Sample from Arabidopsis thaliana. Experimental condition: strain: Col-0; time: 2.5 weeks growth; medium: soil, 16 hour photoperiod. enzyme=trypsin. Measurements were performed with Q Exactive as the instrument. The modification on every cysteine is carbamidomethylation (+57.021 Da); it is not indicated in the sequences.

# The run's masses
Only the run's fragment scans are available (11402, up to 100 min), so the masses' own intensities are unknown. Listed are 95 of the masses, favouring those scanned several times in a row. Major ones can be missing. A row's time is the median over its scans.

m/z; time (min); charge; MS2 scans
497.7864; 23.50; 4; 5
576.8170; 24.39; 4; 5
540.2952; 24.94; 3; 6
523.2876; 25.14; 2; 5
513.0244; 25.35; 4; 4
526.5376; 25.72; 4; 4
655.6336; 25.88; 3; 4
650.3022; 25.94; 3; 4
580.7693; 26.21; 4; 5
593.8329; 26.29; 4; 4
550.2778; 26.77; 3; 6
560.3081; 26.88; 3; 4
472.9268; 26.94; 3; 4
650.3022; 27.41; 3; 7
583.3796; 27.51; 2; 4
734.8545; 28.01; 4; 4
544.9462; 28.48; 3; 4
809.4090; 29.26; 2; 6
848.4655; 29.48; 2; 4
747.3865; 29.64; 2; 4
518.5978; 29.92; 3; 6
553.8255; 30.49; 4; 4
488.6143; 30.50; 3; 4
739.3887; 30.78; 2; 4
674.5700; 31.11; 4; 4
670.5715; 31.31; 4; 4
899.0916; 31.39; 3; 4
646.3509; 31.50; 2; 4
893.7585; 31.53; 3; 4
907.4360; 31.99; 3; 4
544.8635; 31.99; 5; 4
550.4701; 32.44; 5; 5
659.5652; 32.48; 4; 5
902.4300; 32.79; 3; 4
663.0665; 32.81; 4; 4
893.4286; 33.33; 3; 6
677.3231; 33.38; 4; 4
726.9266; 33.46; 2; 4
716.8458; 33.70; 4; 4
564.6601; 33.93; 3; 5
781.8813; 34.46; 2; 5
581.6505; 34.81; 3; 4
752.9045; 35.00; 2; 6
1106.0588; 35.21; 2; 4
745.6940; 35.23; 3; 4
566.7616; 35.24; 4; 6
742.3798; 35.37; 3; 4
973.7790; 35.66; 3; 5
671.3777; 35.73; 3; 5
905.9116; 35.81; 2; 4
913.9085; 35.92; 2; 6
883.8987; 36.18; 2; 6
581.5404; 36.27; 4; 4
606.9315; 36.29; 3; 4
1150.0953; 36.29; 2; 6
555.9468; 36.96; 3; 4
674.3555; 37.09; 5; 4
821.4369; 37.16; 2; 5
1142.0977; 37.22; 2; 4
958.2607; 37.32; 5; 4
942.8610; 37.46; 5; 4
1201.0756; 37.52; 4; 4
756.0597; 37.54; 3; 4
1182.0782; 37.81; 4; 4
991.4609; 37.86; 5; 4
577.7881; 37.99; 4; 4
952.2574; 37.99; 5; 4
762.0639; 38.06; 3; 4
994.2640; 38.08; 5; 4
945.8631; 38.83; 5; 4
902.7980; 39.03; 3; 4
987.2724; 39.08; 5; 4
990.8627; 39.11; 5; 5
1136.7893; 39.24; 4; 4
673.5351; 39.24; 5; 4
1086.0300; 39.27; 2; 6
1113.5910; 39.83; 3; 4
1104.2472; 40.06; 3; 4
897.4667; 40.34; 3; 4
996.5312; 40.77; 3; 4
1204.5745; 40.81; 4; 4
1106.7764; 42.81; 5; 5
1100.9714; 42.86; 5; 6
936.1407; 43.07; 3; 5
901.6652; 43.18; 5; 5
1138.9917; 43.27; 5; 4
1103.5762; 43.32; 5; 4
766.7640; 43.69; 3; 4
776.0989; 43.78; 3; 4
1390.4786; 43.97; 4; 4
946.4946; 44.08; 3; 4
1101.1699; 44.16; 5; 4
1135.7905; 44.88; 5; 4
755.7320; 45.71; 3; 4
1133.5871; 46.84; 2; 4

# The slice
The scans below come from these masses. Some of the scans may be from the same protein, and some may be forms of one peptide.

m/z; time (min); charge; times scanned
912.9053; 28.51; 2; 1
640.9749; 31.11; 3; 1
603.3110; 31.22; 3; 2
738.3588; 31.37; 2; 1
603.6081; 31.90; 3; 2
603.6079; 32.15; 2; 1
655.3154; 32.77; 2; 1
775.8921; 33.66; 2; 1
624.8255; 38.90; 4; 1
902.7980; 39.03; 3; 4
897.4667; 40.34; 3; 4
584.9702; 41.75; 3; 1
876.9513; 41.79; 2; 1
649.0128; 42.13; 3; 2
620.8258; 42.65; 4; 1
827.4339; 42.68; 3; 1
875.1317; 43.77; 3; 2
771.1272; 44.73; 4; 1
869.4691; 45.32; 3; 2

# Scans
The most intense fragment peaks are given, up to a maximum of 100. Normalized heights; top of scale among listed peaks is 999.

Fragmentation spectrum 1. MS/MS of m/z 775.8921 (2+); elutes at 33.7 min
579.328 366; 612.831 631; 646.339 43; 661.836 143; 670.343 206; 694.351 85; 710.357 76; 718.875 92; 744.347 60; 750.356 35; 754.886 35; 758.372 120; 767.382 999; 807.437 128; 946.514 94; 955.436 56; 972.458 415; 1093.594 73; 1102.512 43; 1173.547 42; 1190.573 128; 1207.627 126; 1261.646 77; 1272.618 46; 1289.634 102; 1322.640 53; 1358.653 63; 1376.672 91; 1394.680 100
Interpreted peaks: 579.328 = y5; 694.351 = y6 +D; 807.437 = y7 +L; 612.831 = y10(2+) +NFR; 670.343 = y11(2+) +D; 718.875 = y12(2+) +P; 744.347 = b6; 972.458 = b8 +LD; 1190.573 = b10 +FA; 1289.634 = b11 +V; 1376.672 = b12 +S; 946.514 = y8-NH3; 1093.594 = y9-NH3; 1207.627 = y10-NH3; 1322.640 = y11-NH3; 661.836 = y11-NH3(2+); 710.357 = y12-NH3(2+); 955.436 = b8-NH3; 1102.512 = b9-NH3; 1173.547 = b10-NH3; 1272.618 = b11-NH3; 1358.653 = b12-H2O; 1261.646 = a11; 767.382 = prec-NH3(2+)
Peptide call: NPDNFRLDFAVSR
ID confidence: 99%
Not ruled out: none close

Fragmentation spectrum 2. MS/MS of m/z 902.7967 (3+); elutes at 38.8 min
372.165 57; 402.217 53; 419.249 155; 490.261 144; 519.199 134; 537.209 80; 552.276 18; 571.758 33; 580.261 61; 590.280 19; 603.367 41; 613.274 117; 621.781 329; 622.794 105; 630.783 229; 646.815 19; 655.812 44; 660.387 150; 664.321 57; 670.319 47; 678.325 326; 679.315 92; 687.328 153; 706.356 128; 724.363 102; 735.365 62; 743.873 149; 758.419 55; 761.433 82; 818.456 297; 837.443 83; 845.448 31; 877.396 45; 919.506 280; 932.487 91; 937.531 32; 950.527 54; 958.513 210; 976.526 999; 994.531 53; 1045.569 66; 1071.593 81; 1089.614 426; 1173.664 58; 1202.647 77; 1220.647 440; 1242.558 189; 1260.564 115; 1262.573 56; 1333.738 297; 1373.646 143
Interpreted peaks: 419.249 = y3 +PFR; 603.367 = y5 +IA; 660.387 = y6 +G; 761.433 = y7 +T; 818.456 = y8 +G; 919.506 = y9 +T; 976.526 = y10 +G; 1089.614 = y11 +L; 1220.647 = y12 +M; 1333.738 = y13 +I; 537.209 = b4; 877.396 = b7 +PKD; 580.261 = b10(2+) +PNA; 1260.564 = b11 +T; 630.783 = b11(2+); 1373.646 = b12 +I; 687.328 = b12(2+); 743.873 = b13(2+) +I; 402.217 = y3-NH3; 958.513 = y10-H2O; 1071.593 = y11-H2O; 1202.647 = y12-H2O; 372.165 = b3-H2O; 519.199 = b4-H2O; 1242.558 = b11-H2O; 621.781 = b11-H2O(2+); 678.325 = b12-H2O(2+); 735.365 = b13-NH3(2+)
Peptide call: EM[Oxidation]LM[Oxidation]PKDPNATIIMLGTGTGIAPFR
ID confidence: 99%
Not ruled out: none close

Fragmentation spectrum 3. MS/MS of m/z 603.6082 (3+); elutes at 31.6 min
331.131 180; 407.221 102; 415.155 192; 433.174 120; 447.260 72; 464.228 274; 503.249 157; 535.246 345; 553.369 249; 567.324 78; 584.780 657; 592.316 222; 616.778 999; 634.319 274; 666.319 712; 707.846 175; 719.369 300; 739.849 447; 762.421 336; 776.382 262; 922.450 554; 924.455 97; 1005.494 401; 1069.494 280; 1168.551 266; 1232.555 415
Interpreted peaks: 464.228 = y4; 592.316 = y5 +K; 762.421 = y7 +GL; 922.450 = y8 +C; 1069.494 = y9 +M[Oxidation]; 535.246 = y9(2+); 1232.555 = y10 +Y; 616.778 = y10(2+); 666.319 = y11(2+) +V; 739.849 = y12(2+) +F; 331.131 = b3 +DNT; 1005.494 = y9-CH4SO; 503.249 = y9-CH4SO(2+); 1168.551 = y10-CH4SO; 584.780 = y10-CH4SO(2+); 634.319 = y11-CH4SO(2+); 707.846 = y12-CH4SO(2+)
Peptide call: DNTFVYM[Oxidation]CGLKGMEK
ID confidence: 99%
Not ruled out: none close

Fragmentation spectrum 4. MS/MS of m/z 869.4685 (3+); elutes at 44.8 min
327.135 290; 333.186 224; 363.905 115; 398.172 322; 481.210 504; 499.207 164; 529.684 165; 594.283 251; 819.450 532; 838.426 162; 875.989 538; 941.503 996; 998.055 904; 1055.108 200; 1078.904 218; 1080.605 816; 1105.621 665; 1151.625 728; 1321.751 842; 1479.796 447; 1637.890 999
Interpreted peaks: 333.186 = y2 +WK; 1080.605 = y8; 1151.625 = y9 +A; 1321.751 = y11 +GI; 1479.796 = y13 +GT; 1637.890 = y15 +GT; 819.450 = y15(2+); 875.989 = y16(2+) +L; 941.503 = y17(2+) +M; 998.055 = y18(2+) +I; 327.135 = b3 +DPN; 398.172 = b4 +A; 499.207 = b5 +T; 481.210 = b5-H2O; 594.283 = b6-H2O; 838.426 = b8-H2O
Peptide call: DPNATIIMLGTGTGIAPFRSFLWK
ID confidence: 99%
Not ruled out: none close

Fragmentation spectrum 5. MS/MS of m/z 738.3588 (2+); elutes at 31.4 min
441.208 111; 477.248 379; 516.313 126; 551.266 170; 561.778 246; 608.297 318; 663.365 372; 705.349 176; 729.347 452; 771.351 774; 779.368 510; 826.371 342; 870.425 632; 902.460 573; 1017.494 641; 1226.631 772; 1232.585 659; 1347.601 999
Interpreted peaks: 477.248 = y4; 608.297 = y5 +M; 771.351 = y6 +Y; 870.425 = y7 +V; 1017.494 = y8 +F; 1232.585 = y10 +NT; 1347.601 = y11 +D; 705.349 = b6; 551.266 = y9-NH3(2+); 441.208 = b4-H2O; 729.347 = prec-H2O(2+)
Peptide call: KDNTFVYMCGLK
ID confidence: 99%
Not ruled out: none close

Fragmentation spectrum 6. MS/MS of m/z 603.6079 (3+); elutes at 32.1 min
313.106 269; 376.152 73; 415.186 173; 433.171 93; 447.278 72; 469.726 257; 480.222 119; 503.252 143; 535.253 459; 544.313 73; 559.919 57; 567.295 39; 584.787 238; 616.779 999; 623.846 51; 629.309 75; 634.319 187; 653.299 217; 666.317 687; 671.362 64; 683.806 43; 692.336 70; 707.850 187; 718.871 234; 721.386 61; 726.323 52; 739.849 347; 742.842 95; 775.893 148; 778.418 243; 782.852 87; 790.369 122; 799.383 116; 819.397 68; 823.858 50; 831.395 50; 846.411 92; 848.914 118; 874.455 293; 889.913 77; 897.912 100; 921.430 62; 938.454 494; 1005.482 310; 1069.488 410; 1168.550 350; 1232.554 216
Same precursor as scan 3. A modification may sit on another residue here, which would move the fragments between the two sites. Recurring here: that scan's y9, y9(2+), y10, y10(2+), y11(2+) and y12(2+).
Interpreted peaks: 480.222 = y4; 721.386 = y6 +LK; 778.418 = y7 +G; 938.454 = y8 +C; 469.726 = y8(2+); 1069.488 = y9 +M; 535.253 = y9(2+); 1232.554 = y10 +Y; 616.779 = y10(2+); 666.317 = y11(2+) +V; 739.849 = y12(2+) +F; 790.369 = y13(2+) +T; 544.313 = y5-CH4SO; 874.455 = y8-CH4SO; 921.430 = y8-NH3; 503.252 = y9-CH4SO(2+); 1168.550 = y10-CH4SO; 634.319 = y11-CH4SO(2+); 707.850 = y12-CH4SO(2+)
Peptide call: DNTFVYMCGLKGM[Oxidation]EK
ID confidence: 99%
Not ruled out: none close

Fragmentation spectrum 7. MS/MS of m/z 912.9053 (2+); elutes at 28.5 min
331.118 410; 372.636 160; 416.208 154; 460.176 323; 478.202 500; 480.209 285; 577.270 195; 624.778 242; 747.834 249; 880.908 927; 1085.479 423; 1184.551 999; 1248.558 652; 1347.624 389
Against scan 3, this peptide measures about 15.99 Da heavier. Shifted by that mass, divided by the ion's charge: that scan's y4 to 480.209, y9 to 1085.479, y10 to 1248.558, y10(2+) to 624.778, y12(2+) to 747.834.
Interpreted peaks: 480.209 = y4; 1085.479 = y9; 1248.558 = y10 +Y; 624.778 = y10(2+); 1347.624 = y11 +V; 747.834 = y12(2+) +F; 478.202 = b4; 577.270 = b5 +V; 1184.551 = y10-CH4SO; 460.176 = b4-H2O; 880.908 = prec-CH4SO(2+)
Peptide call: DNTFVYM[Oxidation]CGLKGM[Oxidation]EK
ID confidence: 90%
Not ruled out: none close

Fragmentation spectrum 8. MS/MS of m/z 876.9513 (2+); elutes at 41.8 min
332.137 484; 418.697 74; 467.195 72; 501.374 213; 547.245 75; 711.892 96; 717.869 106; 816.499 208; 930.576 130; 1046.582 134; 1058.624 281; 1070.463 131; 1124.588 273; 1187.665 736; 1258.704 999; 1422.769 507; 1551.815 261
Interpreted peaks: 501.374 = y4; 816.499 = y6 +WE; 1058.624 = y8 +EL; 1187.665 = y9 +E; 1258.704 = y10 +A
Peptide call: MAEYAEELWELLKK
ID confidence: 90%
Not ruled out: none close

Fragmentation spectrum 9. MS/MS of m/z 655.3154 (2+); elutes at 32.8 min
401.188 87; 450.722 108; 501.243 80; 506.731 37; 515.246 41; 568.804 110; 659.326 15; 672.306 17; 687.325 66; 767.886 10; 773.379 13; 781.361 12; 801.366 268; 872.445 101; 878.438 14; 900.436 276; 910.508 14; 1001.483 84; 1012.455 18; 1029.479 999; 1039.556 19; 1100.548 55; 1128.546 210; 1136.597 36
Interpreted peaks: 501.243 = b4; 687.325 = b5 +W; 801.366 = b6 +N; 401.188 = b6(2+); 900.436 = b7 +V; 450.722 = b7(2+); 1029.479 = b8 +E; 515.246 = b8(2+); 1128.546 = b9 +V; 1012.455 = b8-NH3; 506.731 = b8-NH3(2+); 659.326 = a5; 872.445 = a7; 1001.483 = a8; 1100.548 = a9
Peptide call: RSEQWNVEVY
ID confidence: 99%
Not ruled out: none close

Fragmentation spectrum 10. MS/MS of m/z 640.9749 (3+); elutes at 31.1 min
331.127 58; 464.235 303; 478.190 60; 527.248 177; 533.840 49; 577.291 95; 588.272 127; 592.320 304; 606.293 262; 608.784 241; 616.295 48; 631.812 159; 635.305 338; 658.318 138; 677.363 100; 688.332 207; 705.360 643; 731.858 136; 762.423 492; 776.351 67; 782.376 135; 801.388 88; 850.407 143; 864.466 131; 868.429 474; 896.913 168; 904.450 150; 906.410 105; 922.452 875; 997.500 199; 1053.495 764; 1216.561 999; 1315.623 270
Compared with scan 5, the neutral mass is about 445.20 Da heavier. Shared peaks include that scan's b6. Shifted by that mass: scan 5's y4 to 922.452 (y8 here), y5 to 1053.495 (y9 here), y6 to 1216.561 (y10 here), y7 to 1315.623 (y11 here).
Interpreted peaks: 592.320 = y5; 762.423 = y7 +GL; 922.452 = y8 +C; 1053.495 = y9 +M; 527.248 = y9(2+); 1216.561 = y10 +Y; 608.784 = y10(2+); 1315.623 = y11 +V; 658.318 = y11(2+); 731.858 = y12(2+) +F; 782.376 = y13(2+) +T; 896.913 = y15(2+) +DN; 606.293 = b5; 705.360 = b6 +V; 868.429 = b7 +Y; 904.450 = y8-H2O; 688.332 = b6-NH3; 850.407 = b7-H2O; 677.363 = a6; 635.305 = prec-NH3(3+); 331.127 = int. DNT
Peptide call: KDNTFVYMCGLKGMEK
ID confidence: 99%
Not ruled out: none close

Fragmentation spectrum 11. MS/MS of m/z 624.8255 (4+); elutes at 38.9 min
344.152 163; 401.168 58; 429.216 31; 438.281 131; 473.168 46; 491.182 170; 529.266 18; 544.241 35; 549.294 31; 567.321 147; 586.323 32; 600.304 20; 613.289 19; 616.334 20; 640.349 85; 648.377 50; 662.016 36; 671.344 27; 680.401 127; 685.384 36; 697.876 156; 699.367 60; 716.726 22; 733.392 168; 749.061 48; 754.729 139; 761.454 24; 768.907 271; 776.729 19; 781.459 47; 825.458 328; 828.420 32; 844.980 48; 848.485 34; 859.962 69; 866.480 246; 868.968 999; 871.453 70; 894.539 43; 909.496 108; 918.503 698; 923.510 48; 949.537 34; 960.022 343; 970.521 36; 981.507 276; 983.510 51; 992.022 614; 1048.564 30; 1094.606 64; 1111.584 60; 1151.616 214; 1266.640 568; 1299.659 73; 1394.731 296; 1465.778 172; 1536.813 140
Interpreted peaks: 567.321 = y4; 680.401 = y5 +L; 866.480 = y6 +W; 981.507 = y7 +D; 1151.616 = y9 +GI; 1266.640 = y10 +D; 1394.731 = y11 +K; 697.876 = y11(2+); 1465.778 = y12 +A; 733.392 = y12(2+); 1536.813 = y13 +A; 768.907 = y13(2+); 825.458 = y14(2+) +L; 868.968 = y15(2+) +S; 918.503 = y16(2+) +V; 992.022 = y17(2+) +M[Oxidation]; 1048.564 = y18(2+) +I; 401.168 = b4; 859.962 = y15-H2O(2+); 909.496 = y16-H2O(2+); 960.022 = y17-CH4SO(2+); 983.510 = y17-NH3(2+); 429.216 = int. WLE; 491.182 = int. DDIM[Oxidation]; 544.241 = int. DWLE
Peptide call: GIDDIM[Oxidation]VSLAAKDGIDWLEYKK
ID confidence: 99%
Not ruled out: none close

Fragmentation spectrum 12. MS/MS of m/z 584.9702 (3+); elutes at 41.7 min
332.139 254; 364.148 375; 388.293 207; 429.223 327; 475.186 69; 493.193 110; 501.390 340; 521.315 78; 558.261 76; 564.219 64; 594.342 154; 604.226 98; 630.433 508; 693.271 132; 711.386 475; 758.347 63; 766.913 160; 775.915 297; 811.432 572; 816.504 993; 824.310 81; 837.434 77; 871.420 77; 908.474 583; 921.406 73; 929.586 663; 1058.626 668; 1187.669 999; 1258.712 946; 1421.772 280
Same neutral mass as scan 8, at another charge and at about the same time. The peaks in common include scan 8's y6, y8, y9 and y10.
Interpreted peaks: 388.293 = y3 +LKK; 816.504 = y6 +WEL; 929.586 = y7 +L; 1058.626 = y8 +E; 1187.669 = y9 +E; 594.342 = y9(2+); 1258.712 = y10 +A; 1421.772 = y11 +Y; 711.386 = y11(2+); 775.915 = y12(2+) +E; 811.432 = y13(2+) +A; 824.310 = b7; 766.913 = y12-H2O(2+); 364.148 = int. AEY; 493.193 = int. EYAE; 558.261 = int. EELW
Peptide call: MAEYAEELWELLKK
ID confidence: 99%
Not ruled out: none close

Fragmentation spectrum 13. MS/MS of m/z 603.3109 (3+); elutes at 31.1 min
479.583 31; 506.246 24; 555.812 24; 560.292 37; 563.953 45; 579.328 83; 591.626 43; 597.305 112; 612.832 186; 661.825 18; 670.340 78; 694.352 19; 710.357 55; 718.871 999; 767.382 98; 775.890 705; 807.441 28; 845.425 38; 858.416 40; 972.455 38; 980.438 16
Compared with scan 1, the neutral mass is about 257.14 Da heavier. Recurring here: scan 1's y5, y6, y7, y10(2+), y11(2+) and y12(2+).
Interpreted peaks: 579.328 = y5; 694.352 = y6 +D; 807.441 = y7 +L; 555.812 = y9(2+) +FR; 612.832 = y10(2+) +N; 670.340 = y11(2+) +D; 718.871 = y12(2+) +P; 479.583 = y12(3+); 775.890 = y13(2+) +N; 560.292 = y14(3+) +K; 661.825 = y11-NH3(2+); 710.357 = y12-NH3(2+); 767.382 = y13-NH3(2+); 597.305 = prec-H2O(3+)
Peptide call: EKNPDNFRLDFAVSR
ID confidence: 99%
Not ruled out: none close

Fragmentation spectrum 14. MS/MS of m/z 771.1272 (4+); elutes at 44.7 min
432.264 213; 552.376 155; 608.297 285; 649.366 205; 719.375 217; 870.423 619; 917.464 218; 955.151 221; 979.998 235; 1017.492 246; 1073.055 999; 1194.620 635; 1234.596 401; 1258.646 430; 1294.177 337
Compared with scan 5, this peptide measures about 1605.78 Da heavier. Shared peaks include scan 5's y5, y7 and y8.
Interpreted peaks: 608.297 = y5; 870.423 = y7 +VY; 1017.492 = y8 +F; 979.998 = y16(2+); 1073.055 = y17(2+) +W; 1258.646 = y20(2+) +EEL; 1294.177 = y21(2+) +A; 917.464 = y22(3+) +Y
Peptide call: MAEYAEELWELLKKDNTFVYMCGLK
ID confidence: 90%
Not ruled out: none close

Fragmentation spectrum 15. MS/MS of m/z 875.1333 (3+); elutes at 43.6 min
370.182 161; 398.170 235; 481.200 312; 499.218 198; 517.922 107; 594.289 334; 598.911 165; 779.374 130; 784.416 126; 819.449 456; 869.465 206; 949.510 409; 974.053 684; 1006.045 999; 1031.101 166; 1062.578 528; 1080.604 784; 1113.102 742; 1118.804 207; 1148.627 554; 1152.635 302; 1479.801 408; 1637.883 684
Interpreted peaks: 1080.604 = y8; 1479.801 = y13; 1637.883 = y15 +GT; 819.449 = y15(2+); 949.510 = y17(2+) +M[Oxidation]L; 1006.045 = y18(2+) +I; 1062.578 = y19(2+) +I; 1113.102 = y20(2+) +T; 1148.627 = y21(2+) +A; 398.170 = b4; 499.218 = b5 +T; 974.053 = y18-CH4SO(2+); 481.200 = b5-H2O; 594.289 = b6-H2O
Peptide call: DPNATIIM[Oxidation]LGTGTGIAPFRSFLWK with an M+1 precursor
ID confidence: 90%
Not ruled out: none close

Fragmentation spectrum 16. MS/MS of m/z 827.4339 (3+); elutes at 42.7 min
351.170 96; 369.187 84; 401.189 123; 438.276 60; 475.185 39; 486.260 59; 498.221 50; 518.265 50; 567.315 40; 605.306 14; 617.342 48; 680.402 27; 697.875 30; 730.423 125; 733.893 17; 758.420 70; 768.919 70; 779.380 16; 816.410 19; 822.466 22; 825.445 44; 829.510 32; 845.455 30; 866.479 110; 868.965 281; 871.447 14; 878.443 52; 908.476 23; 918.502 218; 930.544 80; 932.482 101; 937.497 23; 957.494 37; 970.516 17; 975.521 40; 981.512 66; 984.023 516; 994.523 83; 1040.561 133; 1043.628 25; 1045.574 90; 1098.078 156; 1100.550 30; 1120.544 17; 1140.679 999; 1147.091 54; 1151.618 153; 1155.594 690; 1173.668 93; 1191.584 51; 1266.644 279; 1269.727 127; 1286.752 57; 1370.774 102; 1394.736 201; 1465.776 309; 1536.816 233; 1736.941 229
Compared with scan 11, this peptide measures about 15.99 Da lighter. Shared peaks include scan 11's y11, y11(2+), y12, y13, y13(2+), y14(2+), y15(2+) and y16(2+). Shifted by that mass, divided by the ion's charge: scan 11's y17(2+) to 984.023, y18(2+) to 1040.561.
Interpreted peaks: 438.276 = y3 +YKK; 567.315 = y4 +E; 680.402 = y5 +L; 866.479 = y6 +W; 981.512 = y7 +D; 1151.618 = y9 +GI; 1266.644 = y10 +D; 1394.736 = y11 +K; 697.875 = y11(2+); 1465.776 = y12 +A; 1536.816 = y13 +A; 768.919 = y13(2+); 825.445 = y14(2+) +L; 1736.941 = y15 +S; 868.965 = y15(2+); 918.502 = y16(2+) +V; 984.023 = y17(2+) +M; 1040.561 = y18(2+) +I; 1098.078 = y19(2+) +D; 1155.594 = y20(2+) +D; 957.494 = b18(2+); 975.521 = y17-NH3(2+); 1147.091 = y20-NH3(2+); 475.185 = int. DDIM
Peptide call: GIDDIMVSLAAKDGIDWLEYKK
ID confidence: 99%
Not ruled out: none close
Another precursor seems to contribute: IITHPNFNGNTLDNDIMLIKLSSPATLNSR [z=4] - 758.420 = y7; 845.455 = y8; 932.482 = y9; 937.497 = b8; 1045.574 = y10; 1173.668 = y11; 1286.752 = y12

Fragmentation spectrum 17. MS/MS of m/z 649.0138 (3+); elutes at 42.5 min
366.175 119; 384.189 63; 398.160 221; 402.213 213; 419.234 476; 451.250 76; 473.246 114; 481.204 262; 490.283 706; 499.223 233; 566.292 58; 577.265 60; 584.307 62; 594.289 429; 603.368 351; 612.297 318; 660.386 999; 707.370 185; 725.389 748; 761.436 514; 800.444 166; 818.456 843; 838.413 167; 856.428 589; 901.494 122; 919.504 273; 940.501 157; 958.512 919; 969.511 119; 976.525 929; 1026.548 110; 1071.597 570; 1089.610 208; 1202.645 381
Relative to scan 4, the neutral mass is about 661.36 Da lighter. Moved by the same mass: scan 4's y8 to 419.234 (y3 here), y11 to 660.386 (y6 here), y15 to 976.525 (y10 here).
Interpreted peaks: 419.234 = y3 +PFR; 490.283 = y4 +A; 603.368 = y5 +I; 660.386 = y6 +G; 761.436 = y7 +T; 818.456 = y8 +G; 919.504 = y9 +T; 976.525 = y10 +G; 1089.610 = y11 +L; 499.223 = b5; 612.297 = b6 +I; 725.389 = b7 +I; 856.428 = b8 +M; 969.511 = b9 +L; 1026.548 = b10 +G; 402.213 = y3-NH3; 473.246 = y4-NH3; 800.444 = y8-H2O; 901.494 = y9-H2O; 451.250 = y9-H2O(2+); 958.512 = y10-H2O; 1071.597 = y11-H2O; 1202.645 = y12-H2O; 481.204 = b5-H2O; 594.289 = b6-H2O; 707.370 = b7-H2O; 838.413 = b8-H2O; 584.307 = a6; 384.189 = int. PNAT
Peptide call: DPNATIIMLGTGTGIAPFR
ID confidence: 99%
Not ruled out: none close

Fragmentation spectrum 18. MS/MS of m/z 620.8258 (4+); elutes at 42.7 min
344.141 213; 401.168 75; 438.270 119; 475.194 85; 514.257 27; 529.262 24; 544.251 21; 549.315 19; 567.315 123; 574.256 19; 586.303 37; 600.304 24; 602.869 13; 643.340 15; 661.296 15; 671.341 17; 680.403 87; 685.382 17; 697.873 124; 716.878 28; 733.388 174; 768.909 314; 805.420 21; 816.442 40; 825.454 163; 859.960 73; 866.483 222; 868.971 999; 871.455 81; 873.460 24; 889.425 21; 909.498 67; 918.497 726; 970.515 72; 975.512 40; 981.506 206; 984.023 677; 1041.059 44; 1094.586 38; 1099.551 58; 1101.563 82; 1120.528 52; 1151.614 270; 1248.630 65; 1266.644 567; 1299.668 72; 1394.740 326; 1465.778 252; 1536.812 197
Same neutral mass as scan 16, at another charge and at about the same time. Shared peaks include scan 16's y11(2+), y12, y13, y13(2+), y14(2+), y15(2+), y16(2+) and y17(2+).
Interpreted peaks: 438.270 = y3 +YKK; 567.315 = y4 +E; 680.403 = y5 +L; 866.483 = y6 +W; 981.506 = y7 +D; 1094.586 = y8 +I; 1151.614 = y9 +G; 1266.644 = y10 +D; 1394.740 = y11 +K; 697.873 = y11(2+); 1465.778 = y12 +A; 733.388 = y12(2+); 1536.812 = y13 +A; 768.909 = y13(2+); 825.454 = y14(2+) +L; 868.971 = y15(2+) +S; 918.497 = y16(2+) +V; 984.023 = y17(2+) +M; 401.168 = b4; 514.257 = b5 +I; 1248.630 = y10-H2O; 816.442 = y14-H2O(2+); 859.960 = y15-H2O(2+); 909.498 = y16-H2O(2+); 975.512 = y17-NH3(2+)
Peptide call: GIDDIMVSLAAKDGIDWLEYKK
ID confidence: 99%
Not ruled out: none close

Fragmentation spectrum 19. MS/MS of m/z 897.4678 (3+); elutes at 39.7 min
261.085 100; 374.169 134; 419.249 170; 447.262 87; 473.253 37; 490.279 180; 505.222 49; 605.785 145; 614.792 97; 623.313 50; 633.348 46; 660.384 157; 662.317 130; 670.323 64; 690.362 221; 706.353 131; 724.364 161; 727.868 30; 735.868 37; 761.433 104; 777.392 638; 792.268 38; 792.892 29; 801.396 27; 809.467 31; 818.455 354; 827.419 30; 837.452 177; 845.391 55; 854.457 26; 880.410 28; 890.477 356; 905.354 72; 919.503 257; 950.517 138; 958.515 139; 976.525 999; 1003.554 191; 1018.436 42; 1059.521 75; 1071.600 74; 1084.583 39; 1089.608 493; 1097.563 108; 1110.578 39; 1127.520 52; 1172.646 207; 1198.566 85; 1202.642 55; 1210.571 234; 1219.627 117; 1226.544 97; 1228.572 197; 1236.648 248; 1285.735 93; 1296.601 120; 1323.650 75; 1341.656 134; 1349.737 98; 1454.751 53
Compared with scan 2, the neutral mass is about 15.99 Da lighter. Recurring here: that scan's y6, y7, y8, y9, y10 and y11.
Interpreted peaks: 490.279 = y4; 660.384 = y6 +GI; 761.433 = y7 +T; 818.455 = y8 +G; 919.503 = y9 +T; 976.525 = y10 +G; 1089.608 = y11 +L; 1236.648 = y12 +M[Oxidation]; 1349.737 = y13 +I; 505.222 = b4; 845.391 = b7 +PKD; 1127.520 = b10 +PNA; 1228.572 = b11 +T; 614.792 = b11(2+); 1341.656 = b12 +I; 1454.751 = b13 +I; 727.868 = b13(2+); 801.396 = b14(2+) +M[Oxidation]; 473.253 = y4-NH3; 958.515 = y10-H2O; 1071.600 = y11-H2O; 1172.646 = y12-CH4SO; 1219.627 = y12-NH3; 1285.735 = y13-CH4SO; 1084.583 = y21-H2O(2+); 1210.571 = b11-H2O; 605.785 = b11-H2O(2+); 1323.650 = b12-H2O; 623.313 = int. PKDPNA
Peptide call: EMLMPKDPNATIIM[Oxidation]LGTGTGIAPFR
ID confidence: 99%
Not ruled out: none close

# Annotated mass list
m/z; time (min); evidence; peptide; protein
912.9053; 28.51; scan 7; DNTFVYM[Oxidation]CGLKGM[Oxidation]EK; LFNR1 (or a close relative)
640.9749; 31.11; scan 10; KDNTFVYMCGLKGMEK; LFNR1 (or a close relative)
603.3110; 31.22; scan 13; EKNPDNFRLDFAVSR; LFNR1
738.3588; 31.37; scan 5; KDNTFVYMCGLK; LFNR1 (or a close relative)
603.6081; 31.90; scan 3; DNTFVYM[Oxidation]CGLKGMEK; LFNR1 (or a close relative)
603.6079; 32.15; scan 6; DNTFVYMCGLKGM[Oxidation]EK; LFNR1 (or a close relative)
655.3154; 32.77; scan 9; RSEQWNVEVY; LFNR1
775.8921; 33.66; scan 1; NPDNFRLDFAVSR; LFNR1
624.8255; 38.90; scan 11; GIDDIM[Oxidation]VSLAAKDGIDWLEYKK; LFNR1
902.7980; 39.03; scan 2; EM[Oxidation]LM[Oxidation]PKDPNATIIMLGTGTGIAPFR; LFNR1
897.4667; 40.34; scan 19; EMLMPKDPNATIIM[Oxidation]LGTGTGIAPFR; LFNR1
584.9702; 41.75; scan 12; MAEYAEELWELLKK; LFNR1
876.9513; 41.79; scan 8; MAEYAEELWELLKK; LFNR1
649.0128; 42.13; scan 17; DPNATIIMLGTGTGIAPFR; LFNR1
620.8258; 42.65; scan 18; GIDDIMVSLAAKDGIDWLEYKK; LFNR1
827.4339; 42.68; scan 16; GIDDIMVSLAAKDGIDWLEYKK; LFNR1
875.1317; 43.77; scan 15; DPNATIIM[Oxidation]LGTGTGIAPFRSFLWK with an M+1 precursor; LFNR1
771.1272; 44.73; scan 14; MAEYAEELWELLKKDNTFVYMCGLK; LFNR1
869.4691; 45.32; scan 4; DPNATIIMLGTGTGIAPFRSFLWK; LFNR1

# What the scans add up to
- Scans 1, 2, 3, 4, 5, 6, 7, 8, 9, 10, 11, 12, 13, 14, 15, 16, 17, 18 and 19: 12 peptides of Ferredoxin--NADP reductase, leaf isozyme 1, chloroplastic (LFNR1, Q9FKW6). These scans cover residues 200-229, 267-281, 297-347 and 351-360 of its 360 residues. 3 of the peptides could also come from a close relative.